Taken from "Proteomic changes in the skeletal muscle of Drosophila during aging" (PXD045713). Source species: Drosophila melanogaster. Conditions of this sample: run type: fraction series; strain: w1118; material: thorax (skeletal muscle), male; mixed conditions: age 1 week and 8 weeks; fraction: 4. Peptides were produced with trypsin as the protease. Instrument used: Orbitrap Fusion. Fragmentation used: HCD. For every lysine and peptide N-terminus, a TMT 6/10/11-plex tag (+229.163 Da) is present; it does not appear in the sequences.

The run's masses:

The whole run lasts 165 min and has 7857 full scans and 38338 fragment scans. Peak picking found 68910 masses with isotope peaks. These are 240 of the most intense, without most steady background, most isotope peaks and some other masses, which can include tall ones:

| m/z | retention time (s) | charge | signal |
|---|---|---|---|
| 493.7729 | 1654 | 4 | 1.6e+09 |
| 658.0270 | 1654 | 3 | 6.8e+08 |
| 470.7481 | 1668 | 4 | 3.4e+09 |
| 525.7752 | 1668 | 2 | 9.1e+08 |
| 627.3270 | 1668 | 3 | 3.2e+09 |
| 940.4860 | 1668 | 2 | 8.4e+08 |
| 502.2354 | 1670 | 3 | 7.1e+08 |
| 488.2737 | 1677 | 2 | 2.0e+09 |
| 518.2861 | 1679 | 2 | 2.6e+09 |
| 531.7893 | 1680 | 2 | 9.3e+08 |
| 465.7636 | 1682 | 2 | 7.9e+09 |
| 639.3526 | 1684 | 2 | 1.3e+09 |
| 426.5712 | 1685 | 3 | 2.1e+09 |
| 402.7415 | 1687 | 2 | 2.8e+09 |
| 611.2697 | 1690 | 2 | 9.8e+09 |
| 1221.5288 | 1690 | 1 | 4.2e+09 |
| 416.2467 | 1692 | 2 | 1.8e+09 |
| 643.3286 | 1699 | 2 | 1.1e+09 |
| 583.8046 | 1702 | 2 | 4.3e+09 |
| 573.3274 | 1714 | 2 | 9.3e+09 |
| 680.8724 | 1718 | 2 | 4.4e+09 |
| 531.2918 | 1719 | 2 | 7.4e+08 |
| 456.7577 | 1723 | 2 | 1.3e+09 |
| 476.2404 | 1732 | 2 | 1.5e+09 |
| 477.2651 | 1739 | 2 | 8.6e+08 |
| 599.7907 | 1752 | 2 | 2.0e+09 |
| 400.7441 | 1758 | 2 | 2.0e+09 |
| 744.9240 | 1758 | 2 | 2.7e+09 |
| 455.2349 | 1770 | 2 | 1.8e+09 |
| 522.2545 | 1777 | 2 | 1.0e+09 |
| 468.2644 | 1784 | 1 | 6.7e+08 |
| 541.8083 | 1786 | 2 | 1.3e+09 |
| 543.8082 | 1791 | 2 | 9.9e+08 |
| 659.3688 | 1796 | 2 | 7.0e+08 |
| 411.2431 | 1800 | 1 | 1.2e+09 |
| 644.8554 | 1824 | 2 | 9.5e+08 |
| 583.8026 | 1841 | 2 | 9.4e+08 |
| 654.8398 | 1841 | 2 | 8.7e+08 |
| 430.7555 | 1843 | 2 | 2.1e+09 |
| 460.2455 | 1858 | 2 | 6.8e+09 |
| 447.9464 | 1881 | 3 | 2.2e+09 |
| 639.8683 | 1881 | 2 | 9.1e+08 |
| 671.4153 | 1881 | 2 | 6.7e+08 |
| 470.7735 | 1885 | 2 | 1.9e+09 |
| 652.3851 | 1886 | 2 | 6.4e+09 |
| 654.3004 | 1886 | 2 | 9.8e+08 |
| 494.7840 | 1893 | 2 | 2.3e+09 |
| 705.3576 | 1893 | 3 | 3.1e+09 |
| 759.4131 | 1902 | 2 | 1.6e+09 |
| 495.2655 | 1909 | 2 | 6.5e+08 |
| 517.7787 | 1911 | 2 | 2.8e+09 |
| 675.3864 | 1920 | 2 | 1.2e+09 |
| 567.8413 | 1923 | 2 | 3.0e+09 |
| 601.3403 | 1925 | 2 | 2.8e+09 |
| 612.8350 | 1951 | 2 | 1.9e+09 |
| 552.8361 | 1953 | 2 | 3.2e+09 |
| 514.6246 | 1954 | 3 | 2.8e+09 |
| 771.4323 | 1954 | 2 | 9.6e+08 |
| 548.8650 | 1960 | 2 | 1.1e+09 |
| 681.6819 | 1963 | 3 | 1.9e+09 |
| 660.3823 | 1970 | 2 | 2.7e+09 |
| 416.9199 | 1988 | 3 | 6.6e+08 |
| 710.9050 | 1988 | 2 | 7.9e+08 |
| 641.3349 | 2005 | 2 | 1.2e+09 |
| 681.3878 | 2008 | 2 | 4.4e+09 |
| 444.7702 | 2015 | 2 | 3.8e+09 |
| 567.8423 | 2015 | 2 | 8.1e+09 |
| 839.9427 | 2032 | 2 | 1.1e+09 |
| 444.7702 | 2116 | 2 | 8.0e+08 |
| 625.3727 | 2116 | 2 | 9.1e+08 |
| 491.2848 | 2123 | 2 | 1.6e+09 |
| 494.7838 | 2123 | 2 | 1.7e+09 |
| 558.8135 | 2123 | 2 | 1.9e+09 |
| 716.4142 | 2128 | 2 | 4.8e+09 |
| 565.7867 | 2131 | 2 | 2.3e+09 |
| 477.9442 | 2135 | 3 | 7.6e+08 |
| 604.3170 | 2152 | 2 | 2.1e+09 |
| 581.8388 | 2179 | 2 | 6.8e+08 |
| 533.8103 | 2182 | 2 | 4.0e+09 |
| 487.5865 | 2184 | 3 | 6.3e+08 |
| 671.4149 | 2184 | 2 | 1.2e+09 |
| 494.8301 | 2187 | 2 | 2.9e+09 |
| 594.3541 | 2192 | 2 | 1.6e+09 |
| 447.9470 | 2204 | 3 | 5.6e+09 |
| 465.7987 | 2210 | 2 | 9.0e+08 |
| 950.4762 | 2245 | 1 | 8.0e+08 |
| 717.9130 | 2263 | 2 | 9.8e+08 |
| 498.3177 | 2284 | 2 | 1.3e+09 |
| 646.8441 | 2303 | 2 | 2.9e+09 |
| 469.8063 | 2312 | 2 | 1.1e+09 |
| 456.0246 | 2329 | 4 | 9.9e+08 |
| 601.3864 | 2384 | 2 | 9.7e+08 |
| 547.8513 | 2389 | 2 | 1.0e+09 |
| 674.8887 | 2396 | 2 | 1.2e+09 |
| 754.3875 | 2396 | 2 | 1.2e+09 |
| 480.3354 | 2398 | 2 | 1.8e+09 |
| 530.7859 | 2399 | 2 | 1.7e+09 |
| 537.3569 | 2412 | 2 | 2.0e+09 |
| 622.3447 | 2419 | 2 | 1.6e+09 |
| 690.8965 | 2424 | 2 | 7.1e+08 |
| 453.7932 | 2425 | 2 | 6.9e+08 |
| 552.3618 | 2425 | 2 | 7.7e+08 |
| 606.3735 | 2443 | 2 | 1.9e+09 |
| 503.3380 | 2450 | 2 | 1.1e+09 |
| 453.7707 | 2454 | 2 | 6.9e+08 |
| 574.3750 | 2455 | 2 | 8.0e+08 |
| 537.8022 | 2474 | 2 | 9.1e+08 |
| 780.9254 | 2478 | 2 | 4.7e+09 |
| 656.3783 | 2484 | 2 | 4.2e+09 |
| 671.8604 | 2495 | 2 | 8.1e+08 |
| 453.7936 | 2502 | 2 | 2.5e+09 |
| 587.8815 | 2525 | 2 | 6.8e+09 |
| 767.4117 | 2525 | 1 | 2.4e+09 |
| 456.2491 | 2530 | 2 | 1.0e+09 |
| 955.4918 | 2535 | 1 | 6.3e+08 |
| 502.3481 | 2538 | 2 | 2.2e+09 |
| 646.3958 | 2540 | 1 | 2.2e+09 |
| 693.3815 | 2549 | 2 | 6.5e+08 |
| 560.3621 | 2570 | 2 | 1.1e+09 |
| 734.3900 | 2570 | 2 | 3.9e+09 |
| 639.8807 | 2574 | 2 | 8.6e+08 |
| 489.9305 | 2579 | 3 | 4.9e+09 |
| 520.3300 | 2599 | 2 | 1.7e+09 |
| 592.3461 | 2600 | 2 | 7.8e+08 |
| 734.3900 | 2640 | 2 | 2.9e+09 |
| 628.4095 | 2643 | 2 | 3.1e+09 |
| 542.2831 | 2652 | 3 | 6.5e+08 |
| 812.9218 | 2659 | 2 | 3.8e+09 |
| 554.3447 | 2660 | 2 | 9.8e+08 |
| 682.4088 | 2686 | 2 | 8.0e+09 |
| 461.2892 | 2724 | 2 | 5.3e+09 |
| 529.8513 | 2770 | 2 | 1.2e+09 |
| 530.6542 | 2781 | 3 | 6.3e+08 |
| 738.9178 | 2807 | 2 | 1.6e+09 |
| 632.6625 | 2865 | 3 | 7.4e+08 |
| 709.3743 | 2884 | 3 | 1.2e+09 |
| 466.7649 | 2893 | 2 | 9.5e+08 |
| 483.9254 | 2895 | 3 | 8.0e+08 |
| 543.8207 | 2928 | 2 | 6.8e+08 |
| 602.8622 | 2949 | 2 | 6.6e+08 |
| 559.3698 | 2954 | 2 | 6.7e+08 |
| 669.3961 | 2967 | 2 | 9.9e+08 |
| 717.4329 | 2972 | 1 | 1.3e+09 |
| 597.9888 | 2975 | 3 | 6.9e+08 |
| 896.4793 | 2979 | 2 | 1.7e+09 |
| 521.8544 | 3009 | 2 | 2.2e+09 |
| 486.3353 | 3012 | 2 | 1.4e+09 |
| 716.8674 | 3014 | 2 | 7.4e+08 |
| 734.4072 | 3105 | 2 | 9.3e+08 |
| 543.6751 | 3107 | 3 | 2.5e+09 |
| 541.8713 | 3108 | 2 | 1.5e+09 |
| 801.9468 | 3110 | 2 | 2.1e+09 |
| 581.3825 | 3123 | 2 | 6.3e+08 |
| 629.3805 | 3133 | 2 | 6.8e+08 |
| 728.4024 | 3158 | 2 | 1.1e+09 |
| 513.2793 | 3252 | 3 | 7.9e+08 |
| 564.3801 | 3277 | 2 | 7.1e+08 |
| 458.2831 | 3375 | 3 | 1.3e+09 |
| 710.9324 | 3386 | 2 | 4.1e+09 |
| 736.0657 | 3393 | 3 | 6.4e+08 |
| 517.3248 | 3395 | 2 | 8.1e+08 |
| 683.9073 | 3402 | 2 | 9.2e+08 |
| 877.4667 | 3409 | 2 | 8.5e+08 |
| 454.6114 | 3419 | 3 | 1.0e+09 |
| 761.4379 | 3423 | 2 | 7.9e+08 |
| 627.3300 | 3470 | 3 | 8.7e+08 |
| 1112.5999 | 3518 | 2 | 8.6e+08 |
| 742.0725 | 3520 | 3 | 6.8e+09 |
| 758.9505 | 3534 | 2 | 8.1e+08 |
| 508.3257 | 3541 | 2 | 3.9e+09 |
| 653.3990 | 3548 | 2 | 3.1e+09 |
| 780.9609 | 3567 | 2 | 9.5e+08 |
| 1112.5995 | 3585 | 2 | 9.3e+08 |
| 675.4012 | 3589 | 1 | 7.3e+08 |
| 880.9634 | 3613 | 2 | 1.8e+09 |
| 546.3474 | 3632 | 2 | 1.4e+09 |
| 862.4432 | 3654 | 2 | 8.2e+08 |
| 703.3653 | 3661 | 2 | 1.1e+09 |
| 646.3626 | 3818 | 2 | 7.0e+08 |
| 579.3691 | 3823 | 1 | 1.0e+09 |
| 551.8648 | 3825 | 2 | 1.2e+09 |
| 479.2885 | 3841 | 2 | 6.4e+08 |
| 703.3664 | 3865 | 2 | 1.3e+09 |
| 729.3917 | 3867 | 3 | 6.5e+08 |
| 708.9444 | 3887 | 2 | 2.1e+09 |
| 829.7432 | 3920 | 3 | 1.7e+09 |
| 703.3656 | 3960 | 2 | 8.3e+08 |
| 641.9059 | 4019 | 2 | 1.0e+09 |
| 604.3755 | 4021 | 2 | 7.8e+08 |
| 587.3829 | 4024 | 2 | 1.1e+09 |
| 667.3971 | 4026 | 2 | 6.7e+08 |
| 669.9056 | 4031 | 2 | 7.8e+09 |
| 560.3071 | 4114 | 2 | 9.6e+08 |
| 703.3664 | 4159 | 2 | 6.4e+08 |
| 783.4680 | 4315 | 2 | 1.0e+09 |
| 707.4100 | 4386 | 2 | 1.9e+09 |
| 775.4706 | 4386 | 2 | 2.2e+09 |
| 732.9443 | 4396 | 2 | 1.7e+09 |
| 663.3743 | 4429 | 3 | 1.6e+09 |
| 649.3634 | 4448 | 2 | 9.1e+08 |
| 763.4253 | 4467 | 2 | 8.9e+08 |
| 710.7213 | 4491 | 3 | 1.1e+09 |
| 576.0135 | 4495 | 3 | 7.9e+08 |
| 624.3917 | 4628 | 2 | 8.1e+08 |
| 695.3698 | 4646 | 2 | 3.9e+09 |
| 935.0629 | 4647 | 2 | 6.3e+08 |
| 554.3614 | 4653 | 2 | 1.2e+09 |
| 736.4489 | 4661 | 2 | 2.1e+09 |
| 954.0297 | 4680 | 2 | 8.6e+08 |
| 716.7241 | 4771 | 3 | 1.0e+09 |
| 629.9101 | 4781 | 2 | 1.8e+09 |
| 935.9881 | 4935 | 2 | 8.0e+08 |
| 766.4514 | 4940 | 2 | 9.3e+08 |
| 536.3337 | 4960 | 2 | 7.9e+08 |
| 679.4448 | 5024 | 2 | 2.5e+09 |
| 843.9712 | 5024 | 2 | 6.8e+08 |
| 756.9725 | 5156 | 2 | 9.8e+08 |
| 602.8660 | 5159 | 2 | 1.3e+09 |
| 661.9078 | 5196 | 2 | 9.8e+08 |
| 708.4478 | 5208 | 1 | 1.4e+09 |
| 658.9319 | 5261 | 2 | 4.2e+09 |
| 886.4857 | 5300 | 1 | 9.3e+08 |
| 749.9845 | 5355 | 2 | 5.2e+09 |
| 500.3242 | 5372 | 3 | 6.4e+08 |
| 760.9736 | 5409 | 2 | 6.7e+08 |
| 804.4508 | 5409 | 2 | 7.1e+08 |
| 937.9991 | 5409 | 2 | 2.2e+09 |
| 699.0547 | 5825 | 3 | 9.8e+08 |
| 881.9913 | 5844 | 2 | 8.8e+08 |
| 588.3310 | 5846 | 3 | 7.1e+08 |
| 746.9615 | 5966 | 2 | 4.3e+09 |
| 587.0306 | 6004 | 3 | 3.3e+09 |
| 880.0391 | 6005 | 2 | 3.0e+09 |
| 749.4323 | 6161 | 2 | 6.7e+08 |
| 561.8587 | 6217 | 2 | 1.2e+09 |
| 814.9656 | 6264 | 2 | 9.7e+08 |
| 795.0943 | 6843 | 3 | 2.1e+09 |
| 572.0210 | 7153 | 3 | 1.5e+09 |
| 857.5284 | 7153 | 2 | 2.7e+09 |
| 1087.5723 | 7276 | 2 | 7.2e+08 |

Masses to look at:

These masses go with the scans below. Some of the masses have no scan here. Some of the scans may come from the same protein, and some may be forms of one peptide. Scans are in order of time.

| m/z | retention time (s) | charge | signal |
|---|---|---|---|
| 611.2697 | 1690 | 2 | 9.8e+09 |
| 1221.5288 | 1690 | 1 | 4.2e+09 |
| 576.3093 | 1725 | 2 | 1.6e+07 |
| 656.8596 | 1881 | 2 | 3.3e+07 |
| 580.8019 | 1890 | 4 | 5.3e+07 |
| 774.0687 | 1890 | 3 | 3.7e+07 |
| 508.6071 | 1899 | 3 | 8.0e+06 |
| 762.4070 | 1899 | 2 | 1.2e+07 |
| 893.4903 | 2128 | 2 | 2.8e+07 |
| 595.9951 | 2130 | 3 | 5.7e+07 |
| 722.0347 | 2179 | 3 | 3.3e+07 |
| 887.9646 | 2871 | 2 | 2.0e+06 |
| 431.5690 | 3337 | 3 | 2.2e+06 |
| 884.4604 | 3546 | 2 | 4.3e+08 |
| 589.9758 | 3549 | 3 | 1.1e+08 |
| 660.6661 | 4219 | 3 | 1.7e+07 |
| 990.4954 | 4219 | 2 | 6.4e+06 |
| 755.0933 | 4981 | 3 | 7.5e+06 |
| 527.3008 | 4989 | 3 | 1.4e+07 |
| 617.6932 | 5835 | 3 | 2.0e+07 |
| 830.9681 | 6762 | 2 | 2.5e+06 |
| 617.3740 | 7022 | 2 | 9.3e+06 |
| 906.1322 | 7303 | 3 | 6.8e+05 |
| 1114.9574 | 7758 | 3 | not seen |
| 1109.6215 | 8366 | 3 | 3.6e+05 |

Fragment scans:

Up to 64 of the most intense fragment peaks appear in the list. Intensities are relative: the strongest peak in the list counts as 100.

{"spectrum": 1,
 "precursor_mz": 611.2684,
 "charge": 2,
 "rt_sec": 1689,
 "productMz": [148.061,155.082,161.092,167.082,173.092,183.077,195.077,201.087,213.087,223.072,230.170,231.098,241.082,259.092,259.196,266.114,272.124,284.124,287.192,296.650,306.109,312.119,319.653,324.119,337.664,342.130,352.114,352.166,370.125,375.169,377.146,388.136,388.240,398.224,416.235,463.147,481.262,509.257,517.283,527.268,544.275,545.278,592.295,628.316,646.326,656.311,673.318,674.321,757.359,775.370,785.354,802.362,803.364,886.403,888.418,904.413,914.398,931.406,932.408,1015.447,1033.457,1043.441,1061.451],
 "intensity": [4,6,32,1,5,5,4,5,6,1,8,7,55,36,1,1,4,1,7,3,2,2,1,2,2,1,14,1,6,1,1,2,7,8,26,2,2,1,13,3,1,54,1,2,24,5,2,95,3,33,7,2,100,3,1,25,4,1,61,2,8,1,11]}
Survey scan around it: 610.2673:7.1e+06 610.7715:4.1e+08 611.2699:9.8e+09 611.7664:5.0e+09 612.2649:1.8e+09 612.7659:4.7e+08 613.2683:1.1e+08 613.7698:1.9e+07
Best candidate: GEEEEEEAA - 0.99
Source protein: Myosin regulatory light chain 2 (Mlc2, P18432)
Marked peaks:
803.364: b5
674.321: b4
932.408: b6
241.082: int(EE-H2O)
545.278: b3
259.092: int(EE)
775.370: a5
161.092: y2
416.235: b2
904.413: a6
646.326: a4
517.283: a3
1061.451: b7
230.170: tag ion
1033.457: a7
398.224: b2-H2O
231.098: int(EE-CO)
287.192: b1
388.240: a2
785.354: b5-H2O
370.125: int(EEE-H2O)
656.311: b4-H2O
183.077: int(EA-H2O)
173.092: int(EA-CO)
201.087: int(EA)
914.398: b6-H2O
272.124: y3-H2O
527.268: b3-H2O
388.136: int(EEE)
1043.441: b7-H2O
259.196: a1

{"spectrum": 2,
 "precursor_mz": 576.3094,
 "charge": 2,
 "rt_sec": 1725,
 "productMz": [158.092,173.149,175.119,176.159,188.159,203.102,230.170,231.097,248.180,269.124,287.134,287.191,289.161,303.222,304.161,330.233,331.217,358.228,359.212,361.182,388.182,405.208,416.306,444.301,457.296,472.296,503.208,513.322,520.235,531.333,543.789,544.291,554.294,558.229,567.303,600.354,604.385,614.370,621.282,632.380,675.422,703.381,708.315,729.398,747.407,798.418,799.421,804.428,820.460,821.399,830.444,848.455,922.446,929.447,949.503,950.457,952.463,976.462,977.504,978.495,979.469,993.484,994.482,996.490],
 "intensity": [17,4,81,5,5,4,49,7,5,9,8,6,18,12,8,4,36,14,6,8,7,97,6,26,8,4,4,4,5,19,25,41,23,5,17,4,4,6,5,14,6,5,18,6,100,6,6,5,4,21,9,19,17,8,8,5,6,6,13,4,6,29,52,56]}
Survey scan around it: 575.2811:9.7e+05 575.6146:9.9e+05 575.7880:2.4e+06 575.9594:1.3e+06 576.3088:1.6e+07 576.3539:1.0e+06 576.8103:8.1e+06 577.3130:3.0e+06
Best candidate: TISTDTER - 0.99
Source protein: A kinase anchor protein 200, isoform D (Akap200, Q86BM5)
Marked peaks:
747.407: b5
405.208: y3
175.119: y1
230.170: tag ion
331.217: b1
444.301: b2
821.399: y7
848.455: b6
531.333: b3
708.315: y6
158.092: y1-NH3
567.303: parent-H2O++
632.380: b4
977.504: b7
303.222: a1
830.444: b6-H2O
304.161: y2
949.503: a7
287.134: y2-NH3
231.097: int(TE)
388.182: y3-NH3
416.306: a2
729.398: b5-H2O
614.370: b4-H2O
621.282: y5
520.235: y4
820.460: a6
513.322: b3-H2O
203.102: int(TE-CO)
604.385: a4
503.208: y4-NH3

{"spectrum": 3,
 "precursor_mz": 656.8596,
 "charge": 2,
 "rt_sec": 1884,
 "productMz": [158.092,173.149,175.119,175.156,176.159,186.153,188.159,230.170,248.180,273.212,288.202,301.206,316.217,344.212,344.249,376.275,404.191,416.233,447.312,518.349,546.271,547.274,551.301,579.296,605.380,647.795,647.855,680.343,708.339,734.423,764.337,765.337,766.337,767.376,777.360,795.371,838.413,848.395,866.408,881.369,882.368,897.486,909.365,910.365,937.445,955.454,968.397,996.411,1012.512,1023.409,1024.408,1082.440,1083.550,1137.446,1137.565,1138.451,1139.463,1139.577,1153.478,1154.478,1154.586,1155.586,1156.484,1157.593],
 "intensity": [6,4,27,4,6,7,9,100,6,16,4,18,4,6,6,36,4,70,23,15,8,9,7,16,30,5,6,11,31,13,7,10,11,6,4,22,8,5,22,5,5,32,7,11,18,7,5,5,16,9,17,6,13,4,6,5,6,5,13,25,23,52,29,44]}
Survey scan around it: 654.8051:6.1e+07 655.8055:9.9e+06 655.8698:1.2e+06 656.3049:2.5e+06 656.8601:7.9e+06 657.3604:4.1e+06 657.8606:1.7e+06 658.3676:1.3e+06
Best candidate: ADYESAAK - 0.99
Source protein: Putative RNA-binding protein Alsin2 (Alsin2, Q9VVI1)
Marked peaks:
230.170: tag ion
416.233: b2
376.275: y1
897.486: y6
708.339: b4
605.380: y4
447.312: y2
866.408: b6
795.371: b5
301.206: b1
937.445: b7
1012.512: y7
273.212: a1
579.296: b3
518.349: y3
734.423: y5
680.343: a4
838.413: a6
551.301: a3
647.855: parent-H2O++
767.376: a5
848.395: b6-H2O
777.360: b5-H2O

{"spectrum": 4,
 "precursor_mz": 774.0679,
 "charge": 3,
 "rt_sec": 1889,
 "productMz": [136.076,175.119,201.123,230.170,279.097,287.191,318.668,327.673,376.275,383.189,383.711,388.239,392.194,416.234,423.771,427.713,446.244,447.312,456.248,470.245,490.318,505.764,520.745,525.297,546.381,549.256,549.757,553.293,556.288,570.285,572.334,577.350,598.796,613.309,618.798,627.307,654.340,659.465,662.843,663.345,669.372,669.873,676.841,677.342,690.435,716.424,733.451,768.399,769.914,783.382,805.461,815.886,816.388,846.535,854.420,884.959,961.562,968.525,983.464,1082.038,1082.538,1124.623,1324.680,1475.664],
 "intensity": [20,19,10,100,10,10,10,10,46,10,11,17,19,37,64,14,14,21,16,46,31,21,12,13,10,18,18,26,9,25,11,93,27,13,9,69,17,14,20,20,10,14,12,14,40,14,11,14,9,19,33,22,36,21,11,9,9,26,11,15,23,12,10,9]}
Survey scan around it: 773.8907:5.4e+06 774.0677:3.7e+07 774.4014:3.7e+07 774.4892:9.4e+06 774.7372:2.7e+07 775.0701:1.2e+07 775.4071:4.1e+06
Best candidate: GEHTEAEGGVYDISNKR - 0.99
Source protein: Arginine kinase 1 (Argk1, P48610)
Marked peaks:
230.170: tag ion
423.771: y5++
416.234: b2
598.796: b10++
553.293: b3
846.535: y5
136.076: Y immonium
392.194: b5++
175.119: y1
783.382: b5
549.757: b9++ 13C
549.256: b9++
654.340: b4
388.239: a2
716.424: y4-NH3
427.713: b6++
768.399: parent-NH3+++
669.873: y10++ 13C
525.297: a3
1124.623: y7
520.745: b8++
983.464: b7
733.451: y4
854.420: b6
287.191: b1
327.673: b4++
669.372: y10++
318.668: b4-H2O++
383.189: b5-H2O++
961.562: y6

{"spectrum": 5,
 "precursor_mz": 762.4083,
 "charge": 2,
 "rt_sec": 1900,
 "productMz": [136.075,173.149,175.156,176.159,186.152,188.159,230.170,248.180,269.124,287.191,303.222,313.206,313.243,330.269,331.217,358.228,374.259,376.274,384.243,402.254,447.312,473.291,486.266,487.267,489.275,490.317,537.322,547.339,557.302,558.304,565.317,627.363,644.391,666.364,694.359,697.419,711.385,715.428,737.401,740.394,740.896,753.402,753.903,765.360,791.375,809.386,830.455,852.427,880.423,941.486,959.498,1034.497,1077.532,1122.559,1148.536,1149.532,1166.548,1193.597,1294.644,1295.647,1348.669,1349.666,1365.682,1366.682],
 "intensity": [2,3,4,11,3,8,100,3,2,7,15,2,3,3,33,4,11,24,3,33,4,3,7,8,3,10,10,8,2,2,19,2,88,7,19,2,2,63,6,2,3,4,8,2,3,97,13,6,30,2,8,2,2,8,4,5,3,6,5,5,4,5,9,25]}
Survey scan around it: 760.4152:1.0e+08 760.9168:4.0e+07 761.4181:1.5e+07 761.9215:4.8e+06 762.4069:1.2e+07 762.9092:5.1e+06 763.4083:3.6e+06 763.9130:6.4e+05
Best candidate: TAYEDAPGNK - 0.99
Source protein: EG:BACR7A4.9 protein (EG:BACR7A4.9, Q9NF72)
Marked peaks:
230.170: tag ion
809.386: b5
644.391: y4
715.428: y5
402.254: b2
331.217: b1
880.423: b6
376.274: y1
565.317: b3
694.359: b4
303.222: a1
830.455: y6
374.259: a2
537.322: a3
490.317: y2
959.498: y7
547.339: y3
1122.559: y8
666.364: a4
1193.597: y9
852.427: a6
1149.532: b9 13C
1148.536: b9
753.402: parent-H2O++
384.243: b2-H2O
791.375: b5-H2O
473.291: y2-NH3
269.124: int(PGN)
941.486: y7-H2O
136.075: Y immonium
1034.497: b8
627.363: y4-NH3

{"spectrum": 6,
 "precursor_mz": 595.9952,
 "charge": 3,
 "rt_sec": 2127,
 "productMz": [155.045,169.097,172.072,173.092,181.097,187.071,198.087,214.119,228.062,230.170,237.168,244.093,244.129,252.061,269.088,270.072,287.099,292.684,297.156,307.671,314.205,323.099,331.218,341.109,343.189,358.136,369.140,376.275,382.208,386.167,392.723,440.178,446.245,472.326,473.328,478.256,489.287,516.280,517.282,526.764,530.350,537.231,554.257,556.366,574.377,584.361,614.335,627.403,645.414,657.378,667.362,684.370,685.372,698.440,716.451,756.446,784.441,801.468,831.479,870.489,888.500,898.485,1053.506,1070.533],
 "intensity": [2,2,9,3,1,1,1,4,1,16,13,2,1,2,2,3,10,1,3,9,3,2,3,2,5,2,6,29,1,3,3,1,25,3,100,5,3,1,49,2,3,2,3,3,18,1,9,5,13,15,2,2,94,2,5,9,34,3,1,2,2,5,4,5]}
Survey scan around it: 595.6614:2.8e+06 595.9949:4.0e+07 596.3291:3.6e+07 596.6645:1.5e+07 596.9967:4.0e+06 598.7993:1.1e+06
Best candidate: TDAPAVNGDAATPK - 0.99
Source protein: A kinase anchor protein 200, isoform D (Akap200, Q86BM5)
Marked peaks:
473.328: y2
685.372: b5
517.282: b3
784.441: b6
376.275: y1
446.245: b2
574.377: y3
230.170: tag ion
657.378: a5
645.414: y4
237.168: y2++
287.099: int(NGD)
172.072: int(NG)
614.335: b4
756.446: a6
716.451: y5
627.403: y4-H2O
1070.533: b9
898.485: b7
214.119: int(VN)
1053.506: b9-NH3
556.366: y3-H2O
489.287: a3
173.092: int(AT)
386.167: int(VNGD)
331.218: b1
554.257: int(PAVNGD)
314.205: y4-H2O++
698.440: y5-H2O
358.136: int(NGDA)
244.093: int(GDA)
169.097: int(AP)
888.500: y7
870.489: y7-H2O
667.362: b5-H2O
831.479: y6
244.129: int(AAT)
382.208: int(PAVN)
187.071: int(DA)

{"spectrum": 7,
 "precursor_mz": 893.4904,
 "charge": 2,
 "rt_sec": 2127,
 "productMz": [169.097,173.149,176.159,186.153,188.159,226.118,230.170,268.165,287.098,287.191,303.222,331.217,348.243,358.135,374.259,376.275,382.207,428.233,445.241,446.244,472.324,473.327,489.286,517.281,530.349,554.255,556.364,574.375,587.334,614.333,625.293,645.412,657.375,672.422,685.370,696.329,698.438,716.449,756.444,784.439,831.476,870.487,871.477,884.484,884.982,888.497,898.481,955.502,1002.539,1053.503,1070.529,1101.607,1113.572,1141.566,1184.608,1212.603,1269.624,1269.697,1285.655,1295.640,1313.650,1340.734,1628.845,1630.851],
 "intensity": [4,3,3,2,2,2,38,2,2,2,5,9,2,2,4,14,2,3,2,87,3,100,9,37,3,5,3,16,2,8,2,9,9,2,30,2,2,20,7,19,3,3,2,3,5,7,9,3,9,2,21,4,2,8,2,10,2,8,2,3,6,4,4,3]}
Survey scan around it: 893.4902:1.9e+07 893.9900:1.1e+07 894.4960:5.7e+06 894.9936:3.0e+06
Same neutral mass as scan 6, in a different charge state and at about the same time. Recurring here: scan 6's b9, y1, y2, y3, y4, y5, y6 and y7.
Best candidate: TDAPAVNGDAATPK - 0.99
Source protein: A kinase anchor protein 200, isoform D (Akap200, Q86BM5)
Marked peaks:
473.327: y2
446.244: b2
230.170: tag ion
517.281: b3
685.370: b5
1070.529: b9
716.449: y5
784.439: b6
574.375: y3
376.275: y1
1212.603: b11
1002.539: y8
489.286: a3
331.217: b1
898.481: b7
657.375: a5
645.412: y4
614.333: b4
1141.566: b10
1269.697: y11
888.497: y7
756.444: a6
1313.650: b12
303.222: a1
554.255: int(PAVNGD)
884.982: parent-NH3++
1340.734: y12
169.097: int(AP)
1101.607: y9
884.484: parent-H2O++
1295.640: b12-H2O
955.502: b8
428.233: b2-H2O
556.364: y3-H2O
870.487: y7-H2O
831.476: y6
382.207: int(PAVN)
871.477: y7-NH3
1184.608: a11
268.165: int(PAV)
1053.503: b9-NH3
1285.655: a12
698.438: y5-H2O
287.098: int(NGD)
1113.572: a10
358.135: int(NGDA)

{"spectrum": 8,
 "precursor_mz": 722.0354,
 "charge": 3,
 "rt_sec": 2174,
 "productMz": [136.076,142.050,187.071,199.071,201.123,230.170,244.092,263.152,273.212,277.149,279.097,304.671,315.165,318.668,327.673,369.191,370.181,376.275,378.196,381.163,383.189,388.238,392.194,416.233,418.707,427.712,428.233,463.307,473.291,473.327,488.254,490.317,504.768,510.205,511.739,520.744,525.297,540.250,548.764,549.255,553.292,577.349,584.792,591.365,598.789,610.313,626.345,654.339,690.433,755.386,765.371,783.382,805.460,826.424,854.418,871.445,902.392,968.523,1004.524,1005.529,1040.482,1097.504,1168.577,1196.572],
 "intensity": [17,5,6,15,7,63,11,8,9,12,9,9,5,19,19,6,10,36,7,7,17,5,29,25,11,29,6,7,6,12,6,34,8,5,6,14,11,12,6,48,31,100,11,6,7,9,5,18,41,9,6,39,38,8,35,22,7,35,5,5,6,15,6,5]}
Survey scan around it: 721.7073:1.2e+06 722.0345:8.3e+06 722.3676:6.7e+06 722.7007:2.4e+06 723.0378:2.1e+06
Relative to scan 4, the neutral mass is about 156.10 Da lighter. The peaks in common include that scan's b4++, b5, b5++, b6, b6++, b8++, b9++ and b10++. Shifted by that mass: scan 4's y4 to 577.349 (y3 here), y5 to 690.433 (y4 here), y6 to 805.460 (y5 here), y7 to 968.523 (y6 here).
Best candidate: GEHTEAEGGVYDISNK - 0.99
Source protein: Arginine kinase 1 (Argk1, P48610)
Marked peaks:
577.349: y3
230.170: tag ion
549.255: b9++
690.433: y4
783.382: b5
805.460: y5
376.275: y1
854.418: b6
968.523: y6
490.317: y2
553.292: b3
392.194: b5++
427.712: b6++
416.233: b2
318.668: b4-H2O++
327.673: b4++
654.339: b4
136.076: Y immonium
383.189: b5-H2O++
1097.504: b9
520.744: b8++
277.149: b3++
540.250: b9-H2O++
244.092: int(EGG)
525.297: a3
418.707: b6-H2O++
755.386: a5
279.097: int(YD)
826.424: a6
201.123: int(IS)
598.789: b10++
187.071: int(EG)
511.739: b8-H2O++
1168.577: a10
765.371: b5-H2O
473.291: y2-NH3
1040.482: b8
1196.572: b10
626.345: a4
388.238: a2
315.165: int(ISN)

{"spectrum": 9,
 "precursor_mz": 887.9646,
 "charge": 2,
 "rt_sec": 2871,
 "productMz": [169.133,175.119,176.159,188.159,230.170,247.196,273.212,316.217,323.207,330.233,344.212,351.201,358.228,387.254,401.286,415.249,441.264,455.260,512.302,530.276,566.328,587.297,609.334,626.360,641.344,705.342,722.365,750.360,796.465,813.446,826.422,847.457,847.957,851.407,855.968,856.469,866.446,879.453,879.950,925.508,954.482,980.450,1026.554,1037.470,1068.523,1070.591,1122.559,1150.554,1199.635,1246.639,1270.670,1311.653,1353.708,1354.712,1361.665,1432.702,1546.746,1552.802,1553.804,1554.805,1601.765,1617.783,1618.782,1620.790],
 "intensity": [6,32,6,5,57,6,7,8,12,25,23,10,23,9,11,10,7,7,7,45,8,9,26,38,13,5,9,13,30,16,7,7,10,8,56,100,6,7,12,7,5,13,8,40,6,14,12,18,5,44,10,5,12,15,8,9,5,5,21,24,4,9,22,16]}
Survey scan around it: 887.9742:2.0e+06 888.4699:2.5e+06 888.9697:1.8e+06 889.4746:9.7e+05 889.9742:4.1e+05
Best candidate: QM(ox)AEGQQNLELIR - 0.90
Source protein: LYR motif-containing protein 4 homolog (bcn92, O46098)
Marked peaks:
856.469: parent-CH4SO++ 13C
230.170: tag ion
855.968: parent-CH4SO++
175.119: y1
330.233: a1
358.228: b1
1354.712: y12-CH4SO 13C
1070.591: y9
641.344: b4-CH4SO
1353.708: y12-CH4SO
879.950: parent-NH3++ 13C
401.286: y3
1270.670: y11
512.302: b3-CH4SO
826.422: b6-CH4SO
441.264: b2-CH4SO
879.453: parent-NH3++
1068.523: b8-CH4SO
954.482: b7-CH4SO
705.342: b4
1199.635: y10
Probably co-isolated: NADGYTEGIPGPVTR, 2+, precursor 888.46. Ions: b2 415.249, b3 530.276, b4 587.297, y6 626.360, b5 750.360, y8 796.465, b6 851.407, y9 925.508, b7 980.450, y10 1026.554, b8 1037.470, b9 1150.554, y12 1246.639, y13 1361.665, y14 1432.702

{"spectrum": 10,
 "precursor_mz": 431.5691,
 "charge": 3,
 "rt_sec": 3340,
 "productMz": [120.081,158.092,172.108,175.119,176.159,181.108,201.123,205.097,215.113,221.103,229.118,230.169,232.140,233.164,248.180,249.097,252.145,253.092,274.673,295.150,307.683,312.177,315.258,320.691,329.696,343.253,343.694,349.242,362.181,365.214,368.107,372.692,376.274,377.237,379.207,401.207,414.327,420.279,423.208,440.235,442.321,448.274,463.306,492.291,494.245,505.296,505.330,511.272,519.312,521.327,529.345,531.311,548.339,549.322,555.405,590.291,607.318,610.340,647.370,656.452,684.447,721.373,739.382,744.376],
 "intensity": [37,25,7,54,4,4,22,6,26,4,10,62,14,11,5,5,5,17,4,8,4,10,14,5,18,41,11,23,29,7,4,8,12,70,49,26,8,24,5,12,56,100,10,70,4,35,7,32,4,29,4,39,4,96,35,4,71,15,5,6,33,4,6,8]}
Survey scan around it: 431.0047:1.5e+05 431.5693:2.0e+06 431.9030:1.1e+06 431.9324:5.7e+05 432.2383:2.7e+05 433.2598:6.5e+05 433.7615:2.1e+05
Best candidate: FATHDIFGR - 0.99
Source protein: Rho GTPase activating protein at 71E, isoform D (RhoGAP71E, B7Z058)
Marked peaks:
448.274: b2
549.322: b3
607.318: y5
377.237: b1
492.291: y4
230.169: tag ion
175.119: y1
379.207: y3
531.311: b3-H2O
120.081: F immonium
362.181: y3-NH3
521.327: a3
215.113: y2-NH3
401.207: b5++
158.092: y1-NH3
420.279: a2
349.242: a1
201.123: int(DI-CO)
253.092: int(HD)
232.140: y2
343.694: b4++
229.118: int(DI)
372.692: y6++
744.376: y6
205.097: int(FG)
590.291: y5-NH3

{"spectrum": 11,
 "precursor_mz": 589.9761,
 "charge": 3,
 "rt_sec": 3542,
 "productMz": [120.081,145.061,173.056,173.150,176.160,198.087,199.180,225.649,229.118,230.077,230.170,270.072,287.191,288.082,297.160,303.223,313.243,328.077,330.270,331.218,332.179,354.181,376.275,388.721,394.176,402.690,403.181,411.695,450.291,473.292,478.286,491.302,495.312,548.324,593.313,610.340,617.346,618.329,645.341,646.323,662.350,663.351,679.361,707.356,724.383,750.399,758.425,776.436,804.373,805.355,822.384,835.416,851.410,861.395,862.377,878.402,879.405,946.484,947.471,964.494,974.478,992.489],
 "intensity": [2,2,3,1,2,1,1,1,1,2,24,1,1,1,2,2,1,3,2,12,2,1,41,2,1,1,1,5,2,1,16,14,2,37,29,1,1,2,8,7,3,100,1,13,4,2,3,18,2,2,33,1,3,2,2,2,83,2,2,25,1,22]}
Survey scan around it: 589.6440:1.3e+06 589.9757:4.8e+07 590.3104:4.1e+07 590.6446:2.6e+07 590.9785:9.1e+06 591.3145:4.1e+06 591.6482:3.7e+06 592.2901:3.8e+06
Best candidate: TFDNDGLIDGDK - 0.99
Source protein: Myosin regulatory light chain 2 (Mlc2, P18432)
Marked peaks:
663.351: y4
879.405: b6
376.275: y1
548.324: y3
822.384: b5
593.313: b3
964.494: a7
230.170: tag ion
992.489: b7
776.436: y5
478.286: b2
491.302: y2
707.356: b4
331.218: b1
645.341: y4-H2O
646.323: y4-NH3
758.425: y5-H2O
173.056: int(DG)
851.410: a6
230.077: int(DN)
303.223: a1
450.291: a2
388.721: y5++
861.395: b6-H2O
862.377: b6-NH3
145.061: int(DG-CO)
332.179: y4++
805.355: b5-NH3
120.081: F immonium
804.373: b5-H2O
288.082: int(DGD)
229.118: int(ID)
679.361: a4
974.478: b7-H2O
473.292: y2-H2O

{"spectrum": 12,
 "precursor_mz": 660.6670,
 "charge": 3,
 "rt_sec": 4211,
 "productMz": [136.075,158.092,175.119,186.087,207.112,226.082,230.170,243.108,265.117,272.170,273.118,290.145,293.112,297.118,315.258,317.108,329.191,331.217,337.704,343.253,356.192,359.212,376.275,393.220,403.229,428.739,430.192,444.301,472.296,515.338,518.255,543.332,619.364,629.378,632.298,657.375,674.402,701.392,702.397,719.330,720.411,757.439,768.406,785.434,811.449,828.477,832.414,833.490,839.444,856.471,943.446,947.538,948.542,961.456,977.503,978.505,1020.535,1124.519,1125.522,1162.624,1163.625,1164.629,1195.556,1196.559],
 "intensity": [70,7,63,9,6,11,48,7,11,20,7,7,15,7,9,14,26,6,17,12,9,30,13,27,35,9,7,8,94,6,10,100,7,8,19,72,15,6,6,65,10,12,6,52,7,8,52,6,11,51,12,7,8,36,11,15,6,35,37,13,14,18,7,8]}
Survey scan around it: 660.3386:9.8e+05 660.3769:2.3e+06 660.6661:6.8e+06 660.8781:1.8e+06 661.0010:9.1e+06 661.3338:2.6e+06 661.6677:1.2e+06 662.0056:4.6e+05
Best candidate: ELANQAYELSNDIDR - 0.99
Source protein: Calcium binding EF-hand protein (NUCB1, O16124)
Marked peaks:
543.332: b3
472.296: b2
657.375: b4
136.075: Y immonium
719.330: y6
175.119: y1
785.434: b5
832.414: y7
856.471: b6
230.170: tag ion
1125.522: y9 13C
961.456: y8
1124.519: y9
403.229: y3
359.212: b1
632.298: y5
293.112: int(YE)
317.108: int(SND)
757.439: a5
943.446: y8-H2O
265.117: int(YE-CO)
839.444: b6-NH3
518.255: y4
186.087: int(AN)
1196.559: y10 13C
444.301: a2
629.378: a4
828.477: a6
273.118: y2-NH3
290.145: y2
1195.556: y10
158.092: y1-NH3
243.108: int(NQ)
430.192: int(LSND)
768.406: b5-NH3
331.217: a1
515.338: a3

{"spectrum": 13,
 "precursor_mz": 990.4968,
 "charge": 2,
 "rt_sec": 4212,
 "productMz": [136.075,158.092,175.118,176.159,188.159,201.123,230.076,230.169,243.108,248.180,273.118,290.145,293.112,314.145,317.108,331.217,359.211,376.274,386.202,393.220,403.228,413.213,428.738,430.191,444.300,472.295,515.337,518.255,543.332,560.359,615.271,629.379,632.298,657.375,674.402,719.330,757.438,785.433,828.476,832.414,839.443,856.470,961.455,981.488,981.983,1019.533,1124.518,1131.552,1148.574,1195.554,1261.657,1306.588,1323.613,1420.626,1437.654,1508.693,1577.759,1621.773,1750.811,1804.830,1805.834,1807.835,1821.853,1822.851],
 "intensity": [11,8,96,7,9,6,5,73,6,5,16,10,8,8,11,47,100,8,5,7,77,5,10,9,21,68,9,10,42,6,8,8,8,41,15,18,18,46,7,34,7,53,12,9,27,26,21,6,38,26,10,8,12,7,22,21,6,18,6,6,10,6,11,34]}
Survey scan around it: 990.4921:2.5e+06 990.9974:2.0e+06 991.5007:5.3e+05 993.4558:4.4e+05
The same neutral mass as scan 12, at another charge and at about the same time. Shared peaks include that scan's y3, y4, y5, y6, y7, y8, y9 and y10.
Best candidate: ELANQAYELSNDIDR - 0.99
Source protein: Calcium binding EF-hand protein (NUCB1, O16124)
Marked peaks:
359.211: b1
175.118: y1
403.228: y3
230.169: tag ion
472.295: b2
856.470: b6
331.217: a1
785.433: b5
543.332: b3
657.375: b4
1148.574: b8
832.414: y7
981.983: parent-NH3++
1195.554: y10
1019.533: b7
1437.654: y12
1124.518: y9
1508.693: y13
444.300: a2
1621.773: y14
757.438: a5
719.330: y6
273.118: y2-NH3
961.455: y8
1323.613: y11
136.075: Y immonium
317.108: int(SND)
1261.657: b9
290.145: y2
518.255: y4
981.488: parent-H2O++
515.337: a3
430.191: int(LSND)
158.092: y1-NH3
615.271: y5-NH3
629.379: a4
314.145: int(ANQ)
293.112: int(YE)
632.298: y5
1306.588: y11-NH3
1420.626: y12-NH3
828.476: a6
839.443: b6-NH3
1131.552: b8-NH3
1577.759: b12
201.123: int(LS)
243.108: int(NQ)
230.076: int(ND)
386.202: y3-NH3

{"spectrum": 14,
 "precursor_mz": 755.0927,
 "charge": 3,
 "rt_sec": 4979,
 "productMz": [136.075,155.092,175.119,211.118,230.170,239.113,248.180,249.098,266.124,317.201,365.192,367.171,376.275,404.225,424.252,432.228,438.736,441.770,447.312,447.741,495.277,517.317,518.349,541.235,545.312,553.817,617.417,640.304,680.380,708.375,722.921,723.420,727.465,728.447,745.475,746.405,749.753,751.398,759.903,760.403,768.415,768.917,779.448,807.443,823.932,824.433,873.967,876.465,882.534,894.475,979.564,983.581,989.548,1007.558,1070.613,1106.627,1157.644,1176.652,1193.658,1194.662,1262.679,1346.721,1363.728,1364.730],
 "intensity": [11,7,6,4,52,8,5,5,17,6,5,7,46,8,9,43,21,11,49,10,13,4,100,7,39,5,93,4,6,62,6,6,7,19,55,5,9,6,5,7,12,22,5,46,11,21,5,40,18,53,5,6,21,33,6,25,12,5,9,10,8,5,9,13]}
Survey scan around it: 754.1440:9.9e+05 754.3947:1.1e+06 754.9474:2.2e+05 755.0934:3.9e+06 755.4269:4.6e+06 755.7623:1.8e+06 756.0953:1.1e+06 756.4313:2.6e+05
Best candidate: SDIYVSLVSSTHQVAAK - 0.99
Source protein: Rab GDP dissociation inhibitor (Gdi, Q24349)
Marked peaks:
518.349: y3
617.417: y4
708.375: b4
745.475: y5
894.475: b6
230.170: tag ion
447.312: y2
376.275: y1
807.443: b5
432.228: b2
876.465: b6-H2O
545.312: b3
1007.558: b7
1106.627: b8
989.548: b7-H2O
824.433: b13++ 13C
728.447: y5-NH3
882.534: y6
266.124: int(HQ)
1364.730: b11-H2O 13C
1157.644: y9
823.932: b13++
441.770: y6++
136.075: Y immonium
1194.662: b9 13C
1363.728: b11-H2O
1193.658: b9
239.113: int(TH)
1262.679: b10-H2O
760.403: b12++ 13C
367.171: int(THQ)
680.380: a4
317.201: b1
983.581: y7
1070.613: y8
979.564: a7
779.448: a5
365.192: int(HQV)
759.903: b12++
517.317: a3
211.118: int(TH-CO)

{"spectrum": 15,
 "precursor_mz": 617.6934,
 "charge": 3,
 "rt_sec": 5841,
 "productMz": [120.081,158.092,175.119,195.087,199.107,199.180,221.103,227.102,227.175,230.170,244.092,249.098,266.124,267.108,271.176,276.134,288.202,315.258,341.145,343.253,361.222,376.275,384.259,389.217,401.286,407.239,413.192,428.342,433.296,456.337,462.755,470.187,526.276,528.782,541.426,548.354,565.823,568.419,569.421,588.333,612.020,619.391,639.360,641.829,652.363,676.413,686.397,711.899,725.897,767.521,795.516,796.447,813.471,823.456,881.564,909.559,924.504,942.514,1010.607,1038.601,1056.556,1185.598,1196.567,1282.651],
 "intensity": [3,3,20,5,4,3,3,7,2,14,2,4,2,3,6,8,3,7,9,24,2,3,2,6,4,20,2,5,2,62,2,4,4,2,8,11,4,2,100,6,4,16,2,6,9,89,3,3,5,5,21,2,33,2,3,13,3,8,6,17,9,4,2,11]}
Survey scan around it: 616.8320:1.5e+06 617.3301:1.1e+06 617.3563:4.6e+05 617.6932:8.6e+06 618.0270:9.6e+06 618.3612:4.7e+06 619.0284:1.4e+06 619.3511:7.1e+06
Best candidate: LLLPENEHGAFLIR - 0.99
Source protein: Tyrosine-protein kinase Src42A (Src42A, Q9V9J3)
Marked peaks:
569.421: b3
676.413: y6
456.337: b2
813.471: y7
343.253: b1
795.516: b5
407.239: y7++
175.119: y1
1038.601: b7
619.391: y5
230.170: tag ion
909.559: b6
1282.651: y11
548.354: y4
341.145: int(PEN)
652.363: b10++
1056.556: y9
942.514: y8
276.134: int(GAF)
541.426: a3
315.258: a1
227.102: int(PE)
1010.607: a7
641.829: y11++
588.333: b8++
389.217: int(GAFL)
271.176: y2-NH3
428.342: a2
767.521: a5
725.897: b11++
195.087: int(HG)
401.286: y3
199.107: int(PE-CO)
470.187: int(PENE)
1185.598: y10
249.098: int(EH-H2O)
612.020: parent-NH3+++
288.202: y2
924.504: y8-H2O
120.081: F immonium
199.180: int(LL-CO)
881.564: a6
158.092: y1-NH3
267.108: int(EH)
796.447: y7-NH3
462.755: y8-H2O++
244.092: int(EN)
413.192: int(HGAF)
384.259: y3-NH3
528.782: y9++
266.124: int(HGA)
227.175: int(LL)

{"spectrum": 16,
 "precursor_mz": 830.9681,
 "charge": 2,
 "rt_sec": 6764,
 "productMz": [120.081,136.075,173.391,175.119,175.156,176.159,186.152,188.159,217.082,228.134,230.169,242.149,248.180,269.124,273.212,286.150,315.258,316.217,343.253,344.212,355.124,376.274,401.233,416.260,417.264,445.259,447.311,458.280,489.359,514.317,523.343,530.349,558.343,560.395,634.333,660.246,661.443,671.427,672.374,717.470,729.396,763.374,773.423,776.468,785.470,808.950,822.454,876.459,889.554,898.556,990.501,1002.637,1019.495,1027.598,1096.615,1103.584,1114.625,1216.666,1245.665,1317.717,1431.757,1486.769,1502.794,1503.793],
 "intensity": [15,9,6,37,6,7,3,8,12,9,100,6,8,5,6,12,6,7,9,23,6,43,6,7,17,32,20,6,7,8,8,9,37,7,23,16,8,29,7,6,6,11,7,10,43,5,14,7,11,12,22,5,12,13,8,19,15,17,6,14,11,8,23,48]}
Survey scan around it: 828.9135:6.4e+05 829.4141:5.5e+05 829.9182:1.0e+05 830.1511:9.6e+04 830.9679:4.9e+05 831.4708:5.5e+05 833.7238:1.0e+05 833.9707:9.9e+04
Best candidate: NTLINIESMLQR - 0.99
Source protein: Myoglianin (myo, Q9XZ62)
Marked peaks:
230.169: tag ion
785.470: b5
175.119: y1
558.343: b3
445.259: b2
671.427: b4
344.212: b1
634.333: y5
990.501: y8
1103.584: y9
417.264: a2
1216.666: y10
1114.625: b8
1317.717: y11
822.454: parent-NH3++
1027.598: b7
898.556: b6
286.150: y2-NH3
217.082: int(ES)
763.374: y6
228.134: int(IN)
530.349: a3
1096.615: b8-H2O
416.260: y3
316.217: a1
876.459: y7
242.149: int(LQ)
1245.665: b9

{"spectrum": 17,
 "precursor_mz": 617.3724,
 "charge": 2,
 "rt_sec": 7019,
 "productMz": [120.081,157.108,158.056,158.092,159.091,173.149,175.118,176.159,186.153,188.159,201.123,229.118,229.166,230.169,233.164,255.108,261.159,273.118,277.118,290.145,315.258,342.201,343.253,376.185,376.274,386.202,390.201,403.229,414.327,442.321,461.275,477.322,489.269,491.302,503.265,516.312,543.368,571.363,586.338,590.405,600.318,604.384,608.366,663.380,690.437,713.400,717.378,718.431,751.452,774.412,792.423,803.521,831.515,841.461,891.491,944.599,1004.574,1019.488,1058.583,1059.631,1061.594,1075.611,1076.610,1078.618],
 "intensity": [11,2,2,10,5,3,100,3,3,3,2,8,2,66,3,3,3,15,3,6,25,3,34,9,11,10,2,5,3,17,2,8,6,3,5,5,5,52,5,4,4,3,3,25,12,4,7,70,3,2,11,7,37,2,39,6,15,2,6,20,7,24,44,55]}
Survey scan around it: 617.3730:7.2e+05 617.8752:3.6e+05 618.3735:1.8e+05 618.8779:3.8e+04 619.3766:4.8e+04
Best candidate: IVEFILDR - 0.99
Source protein: Anoctamin (subdued, A0A0B4JCY1)
Marked peaks:
175.118: y1
718.431: b4
230.169: tag ion
571.363: b3
891.491: y7
831.515: b5
343.253: b1
315.258: a1
663.380: y5
1059.631: b7
442.321: b2
273.118: y2-NH3
690.437: a4
120.081: F immonium
792.423: y6
386.202: y3-NH3
158.092: y1-NH3
376.185: int(VEF)
229.118: int(VE)
803.521: a5
290.145: y2
944.599: b6
489.269: int(VEFI)
543.368: a3
403.229: y3
516.312: y4
342.201: int(ILD)
261.159: int(FI)
414.327: a2
233.164: int(FI-CO)
608.366: parent-H2O++
277.118: int(EF)
157.108: y1-H2O
390.201: int(EFI)
201.123: int(VE-CO)
774.412: y6-H2O

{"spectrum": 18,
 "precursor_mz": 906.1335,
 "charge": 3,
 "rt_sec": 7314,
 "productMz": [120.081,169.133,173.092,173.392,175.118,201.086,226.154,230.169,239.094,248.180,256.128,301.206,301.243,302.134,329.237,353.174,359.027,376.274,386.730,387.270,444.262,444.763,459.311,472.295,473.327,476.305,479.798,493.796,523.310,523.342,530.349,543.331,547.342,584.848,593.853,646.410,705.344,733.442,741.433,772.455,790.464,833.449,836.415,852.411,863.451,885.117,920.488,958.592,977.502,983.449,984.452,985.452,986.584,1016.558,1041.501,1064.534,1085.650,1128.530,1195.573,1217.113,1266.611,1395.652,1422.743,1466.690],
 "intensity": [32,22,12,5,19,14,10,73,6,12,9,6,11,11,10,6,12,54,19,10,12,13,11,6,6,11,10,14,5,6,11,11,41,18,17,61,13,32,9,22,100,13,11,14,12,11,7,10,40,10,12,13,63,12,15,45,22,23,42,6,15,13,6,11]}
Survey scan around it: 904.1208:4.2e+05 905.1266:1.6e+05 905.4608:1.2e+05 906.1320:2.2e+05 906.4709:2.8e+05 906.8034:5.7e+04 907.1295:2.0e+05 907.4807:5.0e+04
Best candidate: VFAVSGPVVTAEAMSGSAM(ox)YELVR - 0.99
Source protein: V-type proton ATPase catalytic subunit A isoform 2 (Vha68-2, Q27331)
Marked peaks:
790.464: b6
230.169: tag ion
986.584: b8
646.410: b4
1064.534: y10-CH4SO
1195.573: y11-CH4SO
547.342: b3
977.502: y9-CH4SO
733.442: b5
120.081: F immonium
1128.530: y10
1085.650: b9
772.455: b6-H2O
175.118: y1
1266.611: y12-CH4SO
1041.501: y9
833.449: y7-CH4SO
1395.652: y13-CH4SO
301.243: a1
476.305: b2
1466.690: y14-CH4SO
302.134: int(TAE)
329.237: b1
387.270: y3
958.592: a8

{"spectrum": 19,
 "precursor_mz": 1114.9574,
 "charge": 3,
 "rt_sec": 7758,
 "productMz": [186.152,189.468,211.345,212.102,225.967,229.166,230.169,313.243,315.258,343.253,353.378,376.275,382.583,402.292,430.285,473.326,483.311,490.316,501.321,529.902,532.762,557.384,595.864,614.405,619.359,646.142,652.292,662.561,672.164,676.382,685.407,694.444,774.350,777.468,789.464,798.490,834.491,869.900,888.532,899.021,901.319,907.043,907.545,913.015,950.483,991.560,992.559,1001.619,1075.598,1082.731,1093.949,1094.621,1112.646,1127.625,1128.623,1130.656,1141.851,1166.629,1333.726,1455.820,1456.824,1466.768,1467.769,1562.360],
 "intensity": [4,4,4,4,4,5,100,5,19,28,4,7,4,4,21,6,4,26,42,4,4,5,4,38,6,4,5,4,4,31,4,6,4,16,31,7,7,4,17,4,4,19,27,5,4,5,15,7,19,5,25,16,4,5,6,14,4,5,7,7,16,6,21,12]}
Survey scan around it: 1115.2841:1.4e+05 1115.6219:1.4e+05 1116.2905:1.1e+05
Best candidate: LSAIYGGTYM(ox)LDKPIDEIVLGEGGK - 0.99
Source protein: Rab GDP dissociation inhibitor (Gdi, Q24349)
Marked peaks:
230.169: tag ion
501.321: b3
614.405: b4
789.464: y6
676.382: y5
343.253: b1
907.545: y13++ 13C
490.316: y3
430.285: b2
315.258: a1
907.043: y13++
888.532: y7
1094.621: y16++
777.468: b5
992.559: b8
1130.656: y9
376.275: y1
834.491: b6
1455.820: y12
1001.619: y8
619.359: y4
473.326: a3
1466.768: b12-CH4SO
483.311: b3-H2O
402.292: a2
1112.646: y9-H2O

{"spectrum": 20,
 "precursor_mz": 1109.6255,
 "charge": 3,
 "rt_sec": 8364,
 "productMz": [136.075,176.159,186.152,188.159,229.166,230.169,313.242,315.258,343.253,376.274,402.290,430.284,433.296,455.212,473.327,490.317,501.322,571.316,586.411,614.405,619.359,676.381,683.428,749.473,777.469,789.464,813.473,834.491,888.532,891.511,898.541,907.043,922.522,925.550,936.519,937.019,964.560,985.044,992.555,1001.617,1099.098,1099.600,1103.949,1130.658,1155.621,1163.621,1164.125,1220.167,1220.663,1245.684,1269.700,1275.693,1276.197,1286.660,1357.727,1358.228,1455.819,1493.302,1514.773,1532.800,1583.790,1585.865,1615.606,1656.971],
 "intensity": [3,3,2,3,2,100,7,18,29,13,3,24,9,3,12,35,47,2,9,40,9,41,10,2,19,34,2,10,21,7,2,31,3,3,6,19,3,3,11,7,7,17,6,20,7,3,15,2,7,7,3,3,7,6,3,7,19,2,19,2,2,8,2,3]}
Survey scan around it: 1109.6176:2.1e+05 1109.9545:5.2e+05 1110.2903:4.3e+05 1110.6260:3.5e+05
Relative to scan 19, the neutral mass is about 16.00 Da lighter. Shared peaks include that scan's y4, y5, y6, y7, y8, y9, y12 and y13++.
Best candidate: LSAIYGGTYMLDKPIDEIVLGEGGK - 0.99
Source protein: Rab GDP dissociation inhibitor (Gdi, Q24349)
Marked peaks:
230.169: tag ion
501.322: b3
676.381: y5
614.405: b4
490.317: y3
789.464: y6
907.043: y13++
343.253: b1
430.284: b2
888.532: y7
1130.658: y9
1514.773: b12
777.469: b5
1455.819: y12
315.258: a1
1099.600: b16++ 13C
376.274: y1
473.327: a3
992.555: b8
683.428: int(LDKP)
834.491: b6
586.411: a4
619.359: y4
433.296: y2
1276.197: y20++ 13C
1001.617: y8
1099.098: b16++
891.511: b7
1155.621: b9
1245.684: y10
1286.660: b10
936.519: b13++
1103.949: parent-NH3+++
136.075: Y immonium
1163.621: b17++
964.560: y14++
1275.693: y20++
455.212: int(PIDE)
402.290: a2
985.044: b14++
1269.700: b19++
749.473: a5
1220.167: b18++

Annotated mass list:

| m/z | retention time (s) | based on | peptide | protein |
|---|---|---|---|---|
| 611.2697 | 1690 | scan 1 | GEEEEEEAA | Mlc2 |
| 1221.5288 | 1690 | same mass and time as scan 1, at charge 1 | GEEEEEEAA | Mlc2 |
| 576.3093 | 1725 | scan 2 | TISTDTER | Akap200 |
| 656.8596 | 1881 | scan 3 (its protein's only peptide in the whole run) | ADYESAAK | Alsin2 (rests on one peptide) |
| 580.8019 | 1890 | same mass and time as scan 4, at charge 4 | GEHTEAEGGVYDISNKR | Argk1 |
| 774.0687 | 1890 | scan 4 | GEHTEAEGGVYDISNKR | Argk1 |
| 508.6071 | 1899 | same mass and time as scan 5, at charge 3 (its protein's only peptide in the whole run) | TAYEDAPGNK | EG:BACR7A4.9 (rests on one peptide) |
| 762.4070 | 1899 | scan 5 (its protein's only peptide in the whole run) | TAYEDAPGNK | EG:BACR7A4.9 (rests on one peptide) |
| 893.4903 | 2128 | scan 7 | TDAPAVNGDAATPK | Akap200 |
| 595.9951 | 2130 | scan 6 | TDAPAVNGDAATPK | Akap200 |
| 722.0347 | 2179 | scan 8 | GEHTEAEGGVYDISNK | Argk1 |
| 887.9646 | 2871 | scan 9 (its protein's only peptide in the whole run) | QM(ox)AEGQQNLELIR | bcn92 (rests on one peptide) |
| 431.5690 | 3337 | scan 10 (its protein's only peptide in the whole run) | FATHDIFGR | RhoGAP71E (rests on one peptide) |
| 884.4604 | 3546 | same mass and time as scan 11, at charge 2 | TFDNDGLIDGDK | Mlc2 |
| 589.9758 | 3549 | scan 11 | TFDNDGLIDGDK | Mlc2 |
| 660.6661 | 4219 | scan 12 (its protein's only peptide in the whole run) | ELANQAYELSNDIDR | NUCB1 (rests on one peptide) |
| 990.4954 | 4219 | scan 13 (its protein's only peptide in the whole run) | ELANQAYELSNDIDR | NUCB1 (rests on one peptide) |
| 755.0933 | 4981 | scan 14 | SDIYVSLVSSTHQVAAK | Gdi |
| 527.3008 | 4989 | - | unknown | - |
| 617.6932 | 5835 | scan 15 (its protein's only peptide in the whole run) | LLLPENEHGAFLIR | Src42A (rests on one peptide) |
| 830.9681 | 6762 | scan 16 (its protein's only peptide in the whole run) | NTLINIESMLQR | myo (rests on one peptide) |
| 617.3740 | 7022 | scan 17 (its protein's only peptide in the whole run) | IVEFILDR | subdued (rests on one peptide) |
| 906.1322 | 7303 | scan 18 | VFAVSGPVVTAEAMSGSAM(ox)YELVR | Vha68-2 |
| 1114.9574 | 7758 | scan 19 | LSAIYGGTYM(ox)LDKPIDEIVLGEGGK | Gdi |
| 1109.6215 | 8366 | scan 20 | LSAIYGGTYMLDKPIDEIVLGEGGK | Gdi |

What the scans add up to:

- Scans 1 and 11: 2 peptides of Myosin regulatory light chain 2 (Mlc2, P18432). These scans cover residues 158-169 and 214-222 of its 222 residues.
- Scans 2, 6 and 7: 2 peptides of A kinase anchor protein 200, isoform D (Akap200, Q86BM5). These scans cover residues 38-51 and 384-391 of its 837 residues.
- Scans 4 and 8: 2 peptides of Arginine kinase 1 (Argk1, P48610). These scans cover residues 313-329 of its 356 residues.
- Scans 14, 19 and 20: 2 peptides of Rab GDP dissociation inhibitor (Gdi, Q24349). These scans cover residues 241-265 and 331-347 of its 448 residues.